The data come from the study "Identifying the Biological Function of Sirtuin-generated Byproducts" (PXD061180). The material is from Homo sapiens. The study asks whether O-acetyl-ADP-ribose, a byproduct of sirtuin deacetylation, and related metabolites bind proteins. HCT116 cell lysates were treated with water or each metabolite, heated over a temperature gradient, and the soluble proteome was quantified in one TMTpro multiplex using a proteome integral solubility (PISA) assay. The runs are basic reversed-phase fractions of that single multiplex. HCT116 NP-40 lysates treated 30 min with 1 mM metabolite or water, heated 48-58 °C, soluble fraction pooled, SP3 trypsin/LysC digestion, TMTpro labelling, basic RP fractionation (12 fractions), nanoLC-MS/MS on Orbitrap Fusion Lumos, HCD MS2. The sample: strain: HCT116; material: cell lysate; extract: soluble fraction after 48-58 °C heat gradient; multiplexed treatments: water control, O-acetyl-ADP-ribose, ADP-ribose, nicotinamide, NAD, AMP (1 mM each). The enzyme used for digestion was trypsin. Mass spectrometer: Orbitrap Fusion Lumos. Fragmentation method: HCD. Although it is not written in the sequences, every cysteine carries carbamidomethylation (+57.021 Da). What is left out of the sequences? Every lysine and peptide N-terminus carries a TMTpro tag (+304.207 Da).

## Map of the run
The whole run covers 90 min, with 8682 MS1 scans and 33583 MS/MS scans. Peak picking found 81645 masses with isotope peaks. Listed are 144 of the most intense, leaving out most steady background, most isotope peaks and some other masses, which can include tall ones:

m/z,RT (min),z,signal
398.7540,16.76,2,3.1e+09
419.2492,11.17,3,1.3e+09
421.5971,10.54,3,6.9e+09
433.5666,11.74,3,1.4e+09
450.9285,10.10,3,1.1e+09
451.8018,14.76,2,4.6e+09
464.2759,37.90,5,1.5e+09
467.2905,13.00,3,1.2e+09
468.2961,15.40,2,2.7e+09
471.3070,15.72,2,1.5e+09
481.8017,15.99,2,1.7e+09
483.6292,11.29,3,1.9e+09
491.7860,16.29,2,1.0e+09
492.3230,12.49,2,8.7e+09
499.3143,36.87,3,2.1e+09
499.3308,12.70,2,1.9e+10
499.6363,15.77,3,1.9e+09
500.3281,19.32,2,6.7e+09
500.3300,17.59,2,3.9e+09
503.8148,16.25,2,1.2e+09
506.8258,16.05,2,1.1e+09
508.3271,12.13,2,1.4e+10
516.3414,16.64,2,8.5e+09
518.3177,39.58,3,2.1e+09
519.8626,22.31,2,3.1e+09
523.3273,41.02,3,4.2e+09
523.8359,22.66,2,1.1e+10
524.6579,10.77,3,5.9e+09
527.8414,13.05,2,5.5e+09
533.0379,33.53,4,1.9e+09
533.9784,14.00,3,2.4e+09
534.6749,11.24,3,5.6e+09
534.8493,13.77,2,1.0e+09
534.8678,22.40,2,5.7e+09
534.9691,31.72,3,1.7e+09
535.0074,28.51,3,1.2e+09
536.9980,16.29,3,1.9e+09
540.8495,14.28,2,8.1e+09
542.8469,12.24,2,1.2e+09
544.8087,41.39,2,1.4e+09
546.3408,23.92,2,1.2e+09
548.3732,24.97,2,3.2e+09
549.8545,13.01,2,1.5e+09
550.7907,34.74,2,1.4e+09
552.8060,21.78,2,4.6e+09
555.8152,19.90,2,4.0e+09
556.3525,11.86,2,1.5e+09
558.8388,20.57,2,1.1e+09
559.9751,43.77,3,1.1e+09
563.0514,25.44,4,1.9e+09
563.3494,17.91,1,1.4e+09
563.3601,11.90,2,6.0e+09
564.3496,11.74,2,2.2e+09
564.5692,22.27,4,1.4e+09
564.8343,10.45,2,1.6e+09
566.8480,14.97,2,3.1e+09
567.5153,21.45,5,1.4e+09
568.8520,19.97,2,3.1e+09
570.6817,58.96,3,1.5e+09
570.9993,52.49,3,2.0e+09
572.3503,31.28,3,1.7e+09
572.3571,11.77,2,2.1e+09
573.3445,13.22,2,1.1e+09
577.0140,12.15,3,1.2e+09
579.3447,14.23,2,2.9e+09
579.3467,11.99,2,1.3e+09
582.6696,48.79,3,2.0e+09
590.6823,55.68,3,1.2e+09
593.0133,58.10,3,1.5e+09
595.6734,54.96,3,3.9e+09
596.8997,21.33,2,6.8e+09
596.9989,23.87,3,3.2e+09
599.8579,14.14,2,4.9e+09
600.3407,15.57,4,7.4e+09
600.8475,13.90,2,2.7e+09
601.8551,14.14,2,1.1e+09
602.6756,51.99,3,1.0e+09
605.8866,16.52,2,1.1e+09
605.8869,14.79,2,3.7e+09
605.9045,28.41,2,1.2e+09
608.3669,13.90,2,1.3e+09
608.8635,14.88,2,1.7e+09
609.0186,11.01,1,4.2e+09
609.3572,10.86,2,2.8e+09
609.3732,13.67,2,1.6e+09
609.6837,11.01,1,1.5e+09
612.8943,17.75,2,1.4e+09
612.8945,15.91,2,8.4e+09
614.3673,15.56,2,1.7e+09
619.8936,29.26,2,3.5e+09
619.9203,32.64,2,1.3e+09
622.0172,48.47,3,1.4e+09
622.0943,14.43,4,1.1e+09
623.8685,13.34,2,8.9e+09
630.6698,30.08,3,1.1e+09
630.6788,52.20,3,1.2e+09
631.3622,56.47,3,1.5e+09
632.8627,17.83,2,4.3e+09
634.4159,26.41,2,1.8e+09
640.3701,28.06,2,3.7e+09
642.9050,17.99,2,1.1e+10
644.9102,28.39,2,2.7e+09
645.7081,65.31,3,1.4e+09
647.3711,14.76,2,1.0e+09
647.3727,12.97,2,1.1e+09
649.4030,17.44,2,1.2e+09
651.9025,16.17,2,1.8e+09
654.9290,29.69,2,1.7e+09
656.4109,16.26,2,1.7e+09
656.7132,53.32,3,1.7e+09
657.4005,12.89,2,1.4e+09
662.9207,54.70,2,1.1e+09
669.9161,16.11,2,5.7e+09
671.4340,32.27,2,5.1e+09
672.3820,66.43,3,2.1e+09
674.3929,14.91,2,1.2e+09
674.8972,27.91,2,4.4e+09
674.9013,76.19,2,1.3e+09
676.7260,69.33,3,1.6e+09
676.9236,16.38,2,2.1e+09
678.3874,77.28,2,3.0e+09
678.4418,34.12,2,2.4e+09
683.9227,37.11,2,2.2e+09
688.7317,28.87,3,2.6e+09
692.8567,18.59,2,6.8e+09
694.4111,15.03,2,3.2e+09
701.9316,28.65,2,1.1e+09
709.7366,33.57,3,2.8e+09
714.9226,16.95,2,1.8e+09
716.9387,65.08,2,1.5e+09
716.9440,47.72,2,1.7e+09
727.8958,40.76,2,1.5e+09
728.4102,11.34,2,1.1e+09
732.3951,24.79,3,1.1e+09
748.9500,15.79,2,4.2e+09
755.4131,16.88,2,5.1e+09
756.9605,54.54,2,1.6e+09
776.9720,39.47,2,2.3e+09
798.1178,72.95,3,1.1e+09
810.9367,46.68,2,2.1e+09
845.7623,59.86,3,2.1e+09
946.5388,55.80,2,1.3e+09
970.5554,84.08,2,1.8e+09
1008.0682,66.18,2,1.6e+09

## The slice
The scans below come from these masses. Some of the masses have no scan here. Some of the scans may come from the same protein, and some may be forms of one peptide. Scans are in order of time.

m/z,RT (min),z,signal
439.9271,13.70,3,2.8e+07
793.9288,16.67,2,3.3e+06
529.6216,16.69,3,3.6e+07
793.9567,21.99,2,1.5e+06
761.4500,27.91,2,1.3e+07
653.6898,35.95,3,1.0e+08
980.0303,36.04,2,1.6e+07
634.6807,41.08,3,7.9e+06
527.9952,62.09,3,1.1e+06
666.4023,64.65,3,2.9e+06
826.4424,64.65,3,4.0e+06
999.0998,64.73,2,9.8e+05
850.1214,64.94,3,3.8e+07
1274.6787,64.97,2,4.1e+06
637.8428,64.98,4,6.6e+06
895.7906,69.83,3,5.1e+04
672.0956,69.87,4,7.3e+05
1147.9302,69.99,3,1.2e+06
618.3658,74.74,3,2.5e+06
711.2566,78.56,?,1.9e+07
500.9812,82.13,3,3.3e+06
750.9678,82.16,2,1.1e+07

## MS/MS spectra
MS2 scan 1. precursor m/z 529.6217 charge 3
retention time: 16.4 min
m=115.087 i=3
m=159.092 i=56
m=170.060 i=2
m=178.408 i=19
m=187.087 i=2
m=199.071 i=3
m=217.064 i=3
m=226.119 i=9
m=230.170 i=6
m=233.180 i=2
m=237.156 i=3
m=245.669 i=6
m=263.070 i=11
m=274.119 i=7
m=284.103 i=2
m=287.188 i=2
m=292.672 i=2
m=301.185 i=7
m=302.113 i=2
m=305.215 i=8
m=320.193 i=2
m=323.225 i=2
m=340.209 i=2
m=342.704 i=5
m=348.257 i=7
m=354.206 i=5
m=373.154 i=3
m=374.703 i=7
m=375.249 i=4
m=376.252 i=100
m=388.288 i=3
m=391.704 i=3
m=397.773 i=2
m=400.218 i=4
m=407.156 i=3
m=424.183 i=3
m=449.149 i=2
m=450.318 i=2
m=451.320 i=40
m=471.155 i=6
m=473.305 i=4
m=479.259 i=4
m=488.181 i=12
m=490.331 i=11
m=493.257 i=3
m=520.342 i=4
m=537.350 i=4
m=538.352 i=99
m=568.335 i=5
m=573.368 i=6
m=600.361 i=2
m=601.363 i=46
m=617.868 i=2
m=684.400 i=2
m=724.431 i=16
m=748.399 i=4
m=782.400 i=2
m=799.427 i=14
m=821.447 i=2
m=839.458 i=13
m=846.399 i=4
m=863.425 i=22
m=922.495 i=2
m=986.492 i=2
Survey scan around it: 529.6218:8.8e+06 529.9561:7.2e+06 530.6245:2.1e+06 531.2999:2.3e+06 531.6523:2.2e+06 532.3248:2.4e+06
Fragment ions:
376.252 b1
538.352 y2
159.092 imm(W)
601.363 b3
451.320 y1
863.425 b5
724.431 y3
799.427 b5-CH4SO
839.458 y4
488.181 internal-PQM(ox)D
263.070 internal-M(ox)D
226.119 internal-PQ
305.215 cleaved tag
348.257 a1
274.119 internal-WS
573.368 a3
354.206 y3-NH3++
748.399 b4
473.305 b2
520.342 y2-H2O
846.399 b5-NH3
373.154 internal-PQM(ox)
922.495 y5-CH4SO
684.400 b4-CH4SO
821.447 y4-H2O
449.149 internal-M(ox)DW
302.113 internal-DW
986.492 y5
Assignment: APQM(ox)DWSK
Estimated probability: 0.99
From: Na(+)/H(+) exchange regulatory cofactor NHE-RF1 (NHERF1, O14745)

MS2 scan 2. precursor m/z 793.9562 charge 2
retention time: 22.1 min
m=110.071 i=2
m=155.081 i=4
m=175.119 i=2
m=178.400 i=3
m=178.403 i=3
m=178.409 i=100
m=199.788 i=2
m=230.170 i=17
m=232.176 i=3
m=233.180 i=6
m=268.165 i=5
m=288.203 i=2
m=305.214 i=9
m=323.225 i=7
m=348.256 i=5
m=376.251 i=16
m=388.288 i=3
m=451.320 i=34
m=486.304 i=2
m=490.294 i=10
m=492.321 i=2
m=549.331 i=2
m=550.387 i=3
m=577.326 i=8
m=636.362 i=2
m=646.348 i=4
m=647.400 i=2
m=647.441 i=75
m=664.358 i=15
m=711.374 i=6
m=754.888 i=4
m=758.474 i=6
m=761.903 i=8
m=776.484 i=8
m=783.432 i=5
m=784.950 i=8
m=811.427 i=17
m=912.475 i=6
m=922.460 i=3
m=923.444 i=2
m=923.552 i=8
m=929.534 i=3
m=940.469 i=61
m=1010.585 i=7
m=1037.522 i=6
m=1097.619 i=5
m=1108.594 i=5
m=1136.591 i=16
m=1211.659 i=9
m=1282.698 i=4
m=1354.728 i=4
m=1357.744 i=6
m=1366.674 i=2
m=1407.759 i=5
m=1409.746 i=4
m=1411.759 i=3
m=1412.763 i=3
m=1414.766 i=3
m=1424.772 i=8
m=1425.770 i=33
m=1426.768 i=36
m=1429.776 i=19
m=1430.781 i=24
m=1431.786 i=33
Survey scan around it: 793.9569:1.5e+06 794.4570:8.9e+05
Fragment ions:
647.441 y3
940.469 b6
451.320 y1
811.427 b5
1136.591 b8
376.251 b1
664.358 b4
490.294 b2
305.214 cleaved tag
1211.659 y8
784.950 p-H2O++
776.484 y4
923.552 y5
577.326 b3
1010.585 y6
758.474 y4-H2O
912.475 a6
1037.522 b7
1097.619 y7
348.256 a1
1108.594 a8
783.432 a5
646.348 b4-H2O
550.387 y2
922.460 b6-H2O
923.444 b6-NH3
549.331 a3
636.362 a4
Assignment: ANSSFEPVK
Estimated probability: 0.99
From: Protein transport protein Sec16A (SEC16A, O15027)

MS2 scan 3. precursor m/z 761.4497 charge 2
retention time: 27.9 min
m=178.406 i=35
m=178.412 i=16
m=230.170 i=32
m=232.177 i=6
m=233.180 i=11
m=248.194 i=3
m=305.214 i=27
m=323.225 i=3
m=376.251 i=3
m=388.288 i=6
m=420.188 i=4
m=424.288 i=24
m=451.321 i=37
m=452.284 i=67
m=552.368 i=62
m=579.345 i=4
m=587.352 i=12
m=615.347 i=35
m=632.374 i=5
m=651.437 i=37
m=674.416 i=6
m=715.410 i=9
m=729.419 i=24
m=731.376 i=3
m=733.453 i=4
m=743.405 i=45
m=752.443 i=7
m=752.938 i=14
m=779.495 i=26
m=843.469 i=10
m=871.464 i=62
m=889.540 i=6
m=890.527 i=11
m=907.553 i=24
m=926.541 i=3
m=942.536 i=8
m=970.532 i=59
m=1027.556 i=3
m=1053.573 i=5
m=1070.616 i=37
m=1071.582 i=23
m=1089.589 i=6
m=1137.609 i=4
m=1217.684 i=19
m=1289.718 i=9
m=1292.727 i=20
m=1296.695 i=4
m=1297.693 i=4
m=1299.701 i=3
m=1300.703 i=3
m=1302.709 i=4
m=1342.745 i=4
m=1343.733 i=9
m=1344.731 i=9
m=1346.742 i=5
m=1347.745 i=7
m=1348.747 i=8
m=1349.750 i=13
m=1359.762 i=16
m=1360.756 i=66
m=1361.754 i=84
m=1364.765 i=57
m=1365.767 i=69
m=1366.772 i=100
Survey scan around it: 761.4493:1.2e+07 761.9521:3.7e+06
Fragment ions:
452.284 b1
871.464 b4
552.368 y2
970.532 b5
743.405 b3
451.321 y1
1070.616 y6
651.437 y3
615.347 b2
305.214 cleaved tag
779.495 y4
424.288 a1
907.553 y5
1071.582 b6
752.938 p-NH3++
587.352 a2
890.527 y5-NH3
843.469 a4
715.410 a3
942.536 a5
752.443 p-H2O++
889.540 y5-H2O
1053.573 b6-H2O
420.188 internal-YQQ
Assignment: FYQQVTK
Estimated probability: 0.99
From: Protein transport protein Sec16A (SEC16A, O15027)

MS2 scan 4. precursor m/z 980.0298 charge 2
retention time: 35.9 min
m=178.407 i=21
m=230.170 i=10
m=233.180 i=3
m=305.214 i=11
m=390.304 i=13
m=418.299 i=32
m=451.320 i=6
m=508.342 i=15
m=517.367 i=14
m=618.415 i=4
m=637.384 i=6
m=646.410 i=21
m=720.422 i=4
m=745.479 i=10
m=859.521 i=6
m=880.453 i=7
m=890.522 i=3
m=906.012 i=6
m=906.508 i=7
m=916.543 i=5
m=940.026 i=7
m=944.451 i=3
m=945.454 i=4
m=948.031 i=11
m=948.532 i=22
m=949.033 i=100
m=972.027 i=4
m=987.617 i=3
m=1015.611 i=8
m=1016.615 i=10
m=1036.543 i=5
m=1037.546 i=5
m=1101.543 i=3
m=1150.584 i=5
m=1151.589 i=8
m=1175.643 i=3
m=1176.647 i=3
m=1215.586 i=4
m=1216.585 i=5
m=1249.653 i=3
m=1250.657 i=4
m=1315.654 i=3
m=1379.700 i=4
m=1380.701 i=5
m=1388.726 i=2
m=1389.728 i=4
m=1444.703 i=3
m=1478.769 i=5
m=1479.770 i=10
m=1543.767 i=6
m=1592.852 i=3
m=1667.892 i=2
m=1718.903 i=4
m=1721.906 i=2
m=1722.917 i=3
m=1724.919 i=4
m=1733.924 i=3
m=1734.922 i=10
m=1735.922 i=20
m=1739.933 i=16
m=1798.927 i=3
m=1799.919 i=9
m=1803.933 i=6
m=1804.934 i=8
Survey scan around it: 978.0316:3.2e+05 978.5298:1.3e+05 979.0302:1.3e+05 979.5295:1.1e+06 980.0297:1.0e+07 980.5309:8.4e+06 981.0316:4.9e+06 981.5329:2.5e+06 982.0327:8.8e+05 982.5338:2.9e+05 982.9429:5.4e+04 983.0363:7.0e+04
Fragment ions:
418.299 b1
948.532 p-CH4SO++ iso1
646.410 b3
508.342 y2
517.367 b2
390.304 a1
948.031 p-CH4SO++
305.214 cleaved tag
745.479 b4
1016.615 b7 iso1
1015.611 b7
880.453 y5-CH4SO
859.521 b5
451.320 y1
637.384 y3
1037.546 y7-CH4SO iso1
916.543 b6
1150.584 y8-CH4SO
1036.543 y7-CH4SO
720.422 y4-CH4SO
1250.657 y9-CH4SO iso1
618.415 a3
1176.647 b8 iso1
944.451 y5
1249.653 y9-CH4SO
987.617 a7
1175.643 b8
Assignment: IVEVNGVCM(ox)EGK
Estimated probability: 0.99
From: Na(+)/H(+) exchange regulatory cofactor NHE-RF1 (NHERF1, O14745)

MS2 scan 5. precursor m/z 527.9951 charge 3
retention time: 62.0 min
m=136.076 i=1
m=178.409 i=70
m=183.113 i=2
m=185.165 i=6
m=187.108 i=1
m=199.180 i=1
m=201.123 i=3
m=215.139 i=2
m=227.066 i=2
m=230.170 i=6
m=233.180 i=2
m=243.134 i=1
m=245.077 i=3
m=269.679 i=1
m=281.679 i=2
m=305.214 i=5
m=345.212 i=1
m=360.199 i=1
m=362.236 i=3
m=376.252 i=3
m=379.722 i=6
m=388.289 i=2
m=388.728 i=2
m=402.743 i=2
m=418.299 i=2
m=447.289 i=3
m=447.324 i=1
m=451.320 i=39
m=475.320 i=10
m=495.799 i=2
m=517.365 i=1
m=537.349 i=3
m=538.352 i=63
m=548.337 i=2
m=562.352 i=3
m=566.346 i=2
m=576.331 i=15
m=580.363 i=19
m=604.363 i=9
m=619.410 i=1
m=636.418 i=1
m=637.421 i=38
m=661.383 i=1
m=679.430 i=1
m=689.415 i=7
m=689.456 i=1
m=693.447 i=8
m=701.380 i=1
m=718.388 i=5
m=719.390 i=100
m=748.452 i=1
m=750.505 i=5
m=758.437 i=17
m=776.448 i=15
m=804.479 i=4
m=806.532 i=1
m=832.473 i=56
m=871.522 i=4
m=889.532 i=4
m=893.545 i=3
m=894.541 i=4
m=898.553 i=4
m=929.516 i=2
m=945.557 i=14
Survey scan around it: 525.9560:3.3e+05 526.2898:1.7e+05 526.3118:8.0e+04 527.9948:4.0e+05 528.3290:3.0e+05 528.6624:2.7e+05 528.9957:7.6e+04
Fragment ions:
719.390 b4
538.352 y2
832.473 b5
451.320 y1
637.421 y3
945.557 b6
475.320 b2
604.363 b3
750.505 y4
305.214 cleaved tag
804.479 a5
362.236 b1
245.077 internal-ED
227.066 internal-ED-H2O
215.139 internal-IE-CO
619.410 y3-H2O
187.108 internal-VS
701.380 b4-H2O
447.324 a2
269.679 y2++
243.134 internal-IE
Assignment: GIEDIIVSK
Estimated probability: 0.99
From: Crooked neck-like protein 1 (CRNKL1, Q9BZJ0)

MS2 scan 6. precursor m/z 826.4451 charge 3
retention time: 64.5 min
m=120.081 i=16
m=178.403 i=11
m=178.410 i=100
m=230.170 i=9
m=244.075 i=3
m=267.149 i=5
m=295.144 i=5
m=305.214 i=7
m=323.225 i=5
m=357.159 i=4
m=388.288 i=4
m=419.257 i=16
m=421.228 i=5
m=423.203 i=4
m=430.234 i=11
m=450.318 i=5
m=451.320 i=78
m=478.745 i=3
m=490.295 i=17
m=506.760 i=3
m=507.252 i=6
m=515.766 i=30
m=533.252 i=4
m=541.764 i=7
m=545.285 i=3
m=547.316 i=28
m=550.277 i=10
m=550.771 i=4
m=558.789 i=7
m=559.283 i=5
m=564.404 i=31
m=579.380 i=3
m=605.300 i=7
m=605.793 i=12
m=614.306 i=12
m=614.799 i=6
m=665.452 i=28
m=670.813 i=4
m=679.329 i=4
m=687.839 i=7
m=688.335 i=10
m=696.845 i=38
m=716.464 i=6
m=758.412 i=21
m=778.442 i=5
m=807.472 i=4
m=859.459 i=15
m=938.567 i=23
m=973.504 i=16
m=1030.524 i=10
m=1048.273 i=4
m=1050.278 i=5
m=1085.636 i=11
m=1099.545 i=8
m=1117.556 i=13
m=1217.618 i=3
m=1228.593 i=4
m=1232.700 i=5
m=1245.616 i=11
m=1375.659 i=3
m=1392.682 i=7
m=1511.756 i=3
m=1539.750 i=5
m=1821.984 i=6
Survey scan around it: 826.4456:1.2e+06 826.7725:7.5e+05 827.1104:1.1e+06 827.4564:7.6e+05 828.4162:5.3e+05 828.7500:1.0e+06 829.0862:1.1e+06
Fragment ions:
451.320 y1
564.404 y2
665.452 y3
547.316 b3
938.567 y5
758.412 b5
490.295 b2
973.504 b7
120.081 imm(F)
419.257 b1
859.459 b6
1117.556 b9
1085.636 y6
1245.616 b10
1030.524 b8
1099.545 b9-H2O
305.214 cleaved tag
1392.682 b11
1232.700 y7
295.144 internal-FF
1539.750 b12
267.149 internal-FF-CO
807.472 y4-H2O
423.203 internal-QFF
1228.593 b10-NH3
1217.618 a10
1511.756 a12
1375.659 b11-NH3
Assignment: NAGPNTNGSQFFICTIK
Estimated probability: 0.99
From: Peptidyl-prolyl cis-trans isomerase F, mitochondrial (PPIF, P30405)

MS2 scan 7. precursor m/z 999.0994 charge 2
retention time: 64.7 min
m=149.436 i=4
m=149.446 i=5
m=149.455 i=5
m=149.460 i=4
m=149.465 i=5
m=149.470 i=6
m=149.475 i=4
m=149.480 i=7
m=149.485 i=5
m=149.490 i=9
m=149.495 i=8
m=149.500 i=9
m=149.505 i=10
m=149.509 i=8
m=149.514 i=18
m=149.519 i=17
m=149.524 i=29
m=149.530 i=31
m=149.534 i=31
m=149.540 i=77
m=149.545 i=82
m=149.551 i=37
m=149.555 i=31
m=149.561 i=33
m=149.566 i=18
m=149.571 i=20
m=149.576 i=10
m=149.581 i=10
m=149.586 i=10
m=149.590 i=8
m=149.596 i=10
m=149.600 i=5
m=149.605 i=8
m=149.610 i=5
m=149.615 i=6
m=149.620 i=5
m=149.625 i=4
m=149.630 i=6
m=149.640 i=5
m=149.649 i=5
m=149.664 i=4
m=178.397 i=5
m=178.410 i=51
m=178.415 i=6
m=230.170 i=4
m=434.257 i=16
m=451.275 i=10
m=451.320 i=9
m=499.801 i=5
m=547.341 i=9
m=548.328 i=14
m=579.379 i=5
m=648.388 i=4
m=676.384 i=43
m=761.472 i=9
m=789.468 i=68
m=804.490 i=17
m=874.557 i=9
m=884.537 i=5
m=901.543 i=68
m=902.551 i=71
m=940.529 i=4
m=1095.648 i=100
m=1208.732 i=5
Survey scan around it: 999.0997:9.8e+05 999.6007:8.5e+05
Fragment ions:
1095.648 y7
902.551 b5
901.543 y5
789.468 b4
676.384 b3
804.490 y4
434.257 b1
548.328 y7++
874.557 a5
547.341 b2
451.320 y1
761.472 a4
579.379 y2
884.537 b5-H2O
1208.732 y8
499.801 y6++
648.388 a3
Assignment: ELELLPPPPQQK
Estimated probability: 0.99
From: Crooked neck-like protein 1 (CRNKL1, Q9BZJ0)

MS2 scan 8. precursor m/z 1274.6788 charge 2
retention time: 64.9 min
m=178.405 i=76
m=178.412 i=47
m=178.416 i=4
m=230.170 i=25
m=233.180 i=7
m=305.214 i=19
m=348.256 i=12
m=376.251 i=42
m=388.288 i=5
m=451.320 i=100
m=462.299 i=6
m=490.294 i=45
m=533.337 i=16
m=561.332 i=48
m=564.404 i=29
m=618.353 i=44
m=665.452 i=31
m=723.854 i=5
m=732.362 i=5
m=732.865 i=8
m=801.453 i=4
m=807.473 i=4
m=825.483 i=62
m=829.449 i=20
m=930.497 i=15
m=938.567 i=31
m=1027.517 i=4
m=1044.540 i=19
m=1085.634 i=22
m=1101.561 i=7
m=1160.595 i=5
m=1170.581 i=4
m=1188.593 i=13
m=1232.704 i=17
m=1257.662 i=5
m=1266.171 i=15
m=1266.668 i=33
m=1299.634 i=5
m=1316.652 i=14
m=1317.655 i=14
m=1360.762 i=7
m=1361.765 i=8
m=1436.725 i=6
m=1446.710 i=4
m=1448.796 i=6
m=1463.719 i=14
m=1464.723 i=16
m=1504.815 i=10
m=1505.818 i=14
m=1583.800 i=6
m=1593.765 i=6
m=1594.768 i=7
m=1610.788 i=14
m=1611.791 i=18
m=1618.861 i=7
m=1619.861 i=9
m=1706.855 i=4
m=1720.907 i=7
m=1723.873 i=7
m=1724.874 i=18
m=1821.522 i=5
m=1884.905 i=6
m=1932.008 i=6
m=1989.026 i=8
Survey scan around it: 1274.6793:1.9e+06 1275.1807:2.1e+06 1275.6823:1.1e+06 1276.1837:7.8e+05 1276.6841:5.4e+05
Relative to scan 6, the neutral mass is about 71.03 Da heavier. Shared peaks include that scan's y1, y2, y3, y5, y6 and y7. Moved by the same mass: that scan's b1 to 490.294 (b2 here), b2 to 561.332 (b3 here), b3 to 618.353 (b4 here), b5 to 829.449 (b6 here), b6 to 930.497 (b7 here).
Fragment ions:
451.320 y1
825.483 y4
561.332 b3
490.294 b2
618.353 b4
376.251 b1
1266.668 p-NH3++ iso1
938.567 y5
665.452 y3
564.404 y2
1085.634 y6
829.449 b6
305.214 cleaved tag
1044.540 b8
1611.791 b13 iso1
1232.704 y7
1464.723 b12 iso1
533.337 a3
1266.171 p-NH3++
930.497 b7
1463.719 b12
1317.655 b11 iso1
1505.818 y10 iso1
1610.788 b13
1316.652 b11
1188.593 b10
348.256 a1
1504.815 y10
1619.861 y11 iso1
1361.765 y8 iso1
1723.873 b14
1594.768 b13-NH3 iso1
1360.762 y8
1101.561 b9
1618.861 y11
462.299 a2
1593.765 b13-NH3
1299.634 b11-NH3
1160.595 a10
1170.581 b10-H2O
1027.517 b8-NH3
801.453 a6
807.473 y4-H2O
1706.855 b14-NH3
Assignment: ANAGPNTNGSQFFICTIK
Estimated probability: 0.99
From: Peptidyl-prolyl cis-trans isomerase F, mitochondrial (PPIF, P30405)

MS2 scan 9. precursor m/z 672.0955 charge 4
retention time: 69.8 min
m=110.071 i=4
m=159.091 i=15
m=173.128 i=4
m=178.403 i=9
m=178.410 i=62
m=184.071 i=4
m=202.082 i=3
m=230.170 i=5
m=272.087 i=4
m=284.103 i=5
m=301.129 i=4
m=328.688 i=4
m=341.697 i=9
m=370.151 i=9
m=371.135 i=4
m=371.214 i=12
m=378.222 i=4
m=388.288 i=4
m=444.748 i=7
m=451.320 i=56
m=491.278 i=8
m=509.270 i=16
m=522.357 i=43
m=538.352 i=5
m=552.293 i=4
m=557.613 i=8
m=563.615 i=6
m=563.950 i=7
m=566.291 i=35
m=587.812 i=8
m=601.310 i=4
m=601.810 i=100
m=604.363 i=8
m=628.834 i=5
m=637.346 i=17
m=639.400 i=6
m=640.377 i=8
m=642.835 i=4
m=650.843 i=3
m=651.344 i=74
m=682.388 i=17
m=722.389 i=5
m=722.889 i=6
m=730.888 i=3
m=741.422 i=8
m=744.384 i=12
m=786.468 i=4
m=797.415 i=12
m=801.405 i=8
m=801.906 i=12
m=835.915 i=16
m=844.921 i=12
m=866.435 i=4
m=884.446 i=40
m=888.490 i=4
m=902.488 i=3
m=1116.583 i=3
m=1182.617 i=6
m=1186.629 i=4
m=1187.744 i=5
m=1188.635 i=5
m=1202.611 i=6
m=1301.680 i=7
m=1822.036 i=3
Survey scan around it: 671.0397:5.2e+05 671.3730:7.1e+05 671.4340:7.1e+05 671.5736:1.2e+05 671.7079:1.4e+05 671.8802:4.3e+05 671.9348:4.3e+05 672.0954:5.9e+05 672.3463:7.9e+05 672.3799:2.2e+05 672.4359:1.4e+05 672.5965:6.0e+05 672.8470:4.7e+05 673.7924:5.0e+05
Fragment ions:
601.810 b8++
651.344 b9++
451.320 y1
522.357 y2
884.446 y5
566.291 b7++
682.388 y3
835.915 b12-H2O++
509.270 b6++
159.091 imm(W)
371.214 b4++
797.415 y4
801.906 b11++ iso1
844.921 b12++
744.384 b10++
341.697 y3++
604.363 b3
741.422 b4
801.405 b11++
491.278 b2
1301.680 b9
444.748 b5++
1202.611 b8
110.071 imm(H)
301.129 internal-WN
184.071 internal-NS-H2O
888.490 b5
642.835 b9-NH3++
866.435 y5-H2O
202.082 internal-NS
Assignment: GELHFENAVWNSISDCAK
Estimated probability: 0.99
From: Serine/threonine-protein kinase 33 (STK33, Q9BYT3)

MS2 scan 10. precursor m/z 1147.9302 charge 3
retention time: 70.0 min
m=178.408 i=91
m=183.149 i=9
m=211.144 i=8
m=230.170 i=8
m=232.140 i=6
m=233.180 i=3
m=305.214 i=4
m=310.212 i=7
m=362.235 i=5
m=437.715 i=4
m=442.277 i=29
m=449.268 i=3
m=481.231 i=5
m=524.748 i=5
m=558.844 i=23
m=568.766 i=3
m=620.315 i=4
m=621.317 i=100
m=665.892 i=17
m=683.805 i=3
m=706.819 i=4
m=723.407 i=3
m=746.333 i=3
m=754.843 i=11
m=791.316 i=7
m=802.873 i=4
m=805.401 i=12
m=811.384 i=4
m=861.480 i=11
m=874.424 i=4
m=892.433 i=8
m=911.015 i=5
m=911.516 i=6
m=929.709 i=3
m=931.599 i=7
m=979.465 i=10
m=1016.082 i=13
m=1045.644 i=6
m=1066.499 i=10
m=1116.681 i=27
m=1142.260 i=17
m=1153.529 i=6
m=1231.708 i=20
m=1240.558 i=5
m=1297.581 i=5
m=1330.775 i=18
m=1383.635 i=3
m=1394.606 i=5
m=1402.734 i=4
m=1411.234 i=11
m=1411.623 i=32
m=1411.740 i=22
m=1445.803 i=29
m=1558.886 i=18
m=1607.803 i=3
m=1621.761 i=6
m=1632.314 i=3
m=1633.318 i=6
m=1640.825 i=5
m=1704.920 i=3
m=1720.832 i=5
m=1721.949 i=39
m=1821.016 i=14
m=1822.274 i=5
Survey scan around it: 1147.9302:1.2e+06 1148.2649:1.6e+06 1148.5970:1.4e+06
Fragment ions:
621.317 b4
1721.949 y13
1411.623 b13
442.277 y4
1445.803 y11
1116.681 y8
558.844 y8++
1411.740 y25++ iso1
1231.708 y9
1558.886 y12
1330.775 y10
1142.260 p-NH3+++
665.892 y10++
1821.016 y14
1016.082 y16++
805.401 b6
1411.234 y25++
861.480 y13++
1066.499 b9
979.465 b8
183.149 internal-PL-CO
892.433 b7
211.144 internal-PL
931.599 y6
310.212 internal-PLV
1153.529 b10
911.516 y14++ iso1
1621.761 b15
232.140 y2
1045.644 y7
1240.558 b11
1297.581 b12
1720.832 b16
362.235 b1
911.015 y14++
1394.606 b13-NH3
1402.734 y25-NH3++
305.214 cleaved tag
874.424 b7-H2O
1383.635 a13
449.268 b2
1704.920 y13-NH3
723.407 y11++
Assignment: GSGDPSSSSSSGNPLVYLDVDANGKPLGR
Estimated probability: 0.99
From: Peptidyl-prolyl cis-trans isomerase F, mitochondrial (PPIF, P30405)

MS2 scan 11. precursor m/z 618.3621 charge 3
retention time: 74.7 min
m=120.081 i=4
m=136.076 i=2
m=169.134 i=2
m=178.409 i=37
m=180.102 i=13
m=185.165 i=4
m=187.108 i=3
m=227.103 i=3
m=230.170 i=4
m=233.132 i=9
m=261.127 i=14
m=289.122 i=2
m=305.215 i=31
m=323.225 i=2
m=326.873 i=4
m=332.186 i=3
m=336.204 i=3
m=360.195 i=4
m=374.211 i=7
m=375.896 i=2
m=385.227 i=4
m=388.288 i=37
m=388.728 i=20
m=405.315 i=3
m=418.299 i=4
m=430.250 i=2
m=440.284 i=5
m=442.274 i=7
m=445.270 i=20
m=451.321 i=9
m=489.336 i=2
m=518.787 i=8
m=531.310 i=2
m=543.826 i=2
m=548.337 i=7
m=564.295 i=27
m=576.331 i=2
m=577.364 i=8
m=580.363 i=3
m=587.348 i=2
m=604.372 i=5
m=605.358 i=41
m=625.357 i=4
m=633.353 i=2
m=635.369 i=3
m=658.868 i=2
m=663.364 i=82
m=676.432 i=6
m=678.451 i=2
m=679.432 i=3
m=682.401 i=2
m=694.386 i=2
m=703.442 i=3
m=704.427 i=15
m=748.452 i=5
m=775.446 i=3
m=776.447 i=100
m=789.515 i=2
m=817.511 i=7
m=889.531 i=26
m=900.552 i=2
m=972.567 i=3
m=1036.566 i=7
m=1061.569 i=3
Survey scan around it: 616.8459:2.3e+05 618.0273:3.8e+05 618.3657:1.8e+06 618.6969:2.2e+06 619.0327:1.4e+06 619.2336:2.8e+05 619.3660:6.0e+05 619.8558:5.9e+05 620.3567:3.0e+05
Fragment ions:
776.447 b5
663.364 b4
605.358 y3
305.215 cleaved tag
564.295 b3
889.531 b6
704.427 y4
261.127 internal-IM(ox)
451.321 y1
233.132 internal-IM(ox)-CO
1036.566 b7
374.211 internal-IIM(ox)
817.511 y5
548.337 y2
748.452 a5
360.195 internal-M(ox)LV
635.369 a4
972.567 b7-CH4SO
531.310 y2-NH3
587.348 y8-NH3++
900.552 y6-CH4SO
Assignment: GSDVIIM(ox)LVGN(-nh3)K
Estimated probability: 0.75
From: Ras-related protein Rab-6A (RAB6A, P20340) (or a close relative), if the peptide is right

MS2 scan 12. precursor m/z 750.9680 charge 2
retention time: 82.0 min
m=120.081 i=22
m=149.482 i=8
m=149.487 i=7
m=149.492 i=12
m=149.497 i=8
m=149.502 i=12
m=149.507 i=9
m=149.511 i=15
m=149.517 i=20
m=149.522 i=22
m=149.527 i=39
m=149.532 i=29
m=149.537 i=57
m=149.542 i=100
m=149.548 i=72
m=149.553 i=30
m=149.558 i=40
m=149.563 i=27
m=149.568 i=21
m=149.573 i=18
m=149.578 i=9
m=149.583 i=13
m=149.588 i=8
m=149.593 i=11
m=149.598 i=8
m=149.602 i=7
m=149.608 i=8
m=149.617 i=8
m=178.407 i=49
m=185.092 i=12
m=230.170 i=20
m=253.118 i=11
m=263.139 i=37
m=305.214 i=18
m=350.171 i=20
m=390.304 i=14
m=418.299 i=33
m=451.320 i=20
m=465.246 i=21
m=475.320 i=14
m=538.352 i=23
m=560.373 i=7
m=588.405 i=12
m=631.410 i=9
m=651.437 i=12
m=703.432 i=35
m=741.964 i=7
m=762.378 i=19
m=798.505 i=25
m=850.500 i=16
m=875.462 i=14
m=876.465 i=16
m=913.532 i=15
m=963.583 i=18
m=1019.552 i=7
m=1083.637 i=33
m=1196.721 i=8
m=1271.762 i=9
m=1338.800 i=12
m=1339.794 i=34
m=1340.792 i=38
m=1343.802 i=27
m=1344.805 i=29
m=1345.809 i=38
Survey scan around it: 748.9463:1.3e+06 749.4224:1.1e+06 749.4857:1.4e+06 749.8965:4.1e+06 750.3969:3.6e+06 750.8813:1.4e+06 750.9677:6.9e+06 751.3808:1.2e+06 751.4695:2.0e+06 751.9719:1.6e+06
Fragment ions:
703.432 b4
418.299 b1
1083.637 y7
798.505 y4
538.352 y2
120.081 imm(F)
451.320 y1
305.214 cleaved tag
963.583 b6
850.500 b5
913.532 y5
390.304 a1
475.320 b2
588.405 b3
651.437 y3
741.964 p-H2O++
Assignment: IGIDFLSK
Estimated probability: 0.99
From: Ras-related protein Rab-6A (RAB6A, P20340) (or a close relative)

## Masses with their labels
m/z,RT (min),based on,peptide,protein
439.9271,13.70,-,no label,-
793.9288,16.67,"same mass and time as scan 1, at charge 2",APQM(ox)DWSK,NHERF1
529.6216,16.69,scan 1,APQM(ox)DWSK,NHERF1
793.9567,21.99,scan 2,ANSSFEPVK,SEC16A
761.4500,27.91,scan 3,FYQQVTK,SEC16A
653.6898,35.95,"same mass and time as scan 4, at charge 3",IVEVNGVCM(ox)EGK,NHERF1
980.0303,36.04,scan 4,IVEVNGVCM(ox)EGK,NHERF1
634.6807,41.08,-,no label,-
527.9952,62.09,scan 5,GIEDIIVSK,CRNKL1
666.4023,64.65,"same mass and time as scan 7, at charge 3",ELELLPPPPQQK,CRNKL1
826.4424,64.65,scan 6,NAGPNTNGSQFFICTIK,PPIF
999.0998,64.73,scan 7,ELELLPPPPQQK,CRNKL1
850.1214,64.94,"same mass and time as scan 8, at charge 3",ANAGPNTNGSQFFICTIK,PPIF
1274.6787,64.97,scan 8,ANAGPNTNGSQFFICTIK,PPIF
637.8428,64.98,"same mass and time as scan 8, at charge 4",ANAGPNTNGSQFFICTIK,PPIF
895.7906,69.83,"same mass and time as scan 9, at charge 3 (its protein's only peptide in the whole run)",GELHFENAVWNSISDCAK,STK33 (rests on one peptide)
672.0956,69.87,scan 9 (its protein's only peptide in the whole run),GELHFENAVWNSISDCAK,STK33 (rests on one peptide)
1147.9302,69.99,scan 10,GSGDPSSSSSSGNPLVYLDVDANGKPLGR,PPIF
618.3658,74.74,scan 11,GSDVIIM(ox)LVGN(-nh3)K (uncertain),"RAB6A (or a close relative), if the peptide is right"
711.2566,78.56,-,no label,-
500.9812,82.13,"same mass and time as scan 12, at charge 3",IGIDFLSK,RAB6A (or a close relative)
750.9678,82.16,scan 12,IGIDFLSK,RAB6A (or a close relative)

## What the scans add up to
- Scans 1 and 4: 2 peptides of Na(+)/H(+) exchange regulatory cofactor NHE-RF1 (NHERF1, O14745). These scans cover residues 199-210 and 343-350 of its 358 residues.
- Scans 2 and 3: 2 peptides of Protein transport protein Sec16A (SEC16A, O15027). These scans cover residues 607-615 and 1040-1046 of its 2357 residues.
- Scans 5 and 7: 2 peptides of Crooked neck-like protein 1 (CRNKL1, Q9BZJ0). These scans cover residues 202-213 and 467-475 of its 848 residues.
- Scans 6, 8 and 10: 3 peptides of Peptidyl-prolyl cis-trans isomerase F, mitochondrial (PPIF, P30405). These scans cover residues 33-61 and 143-160 of its 207 residues.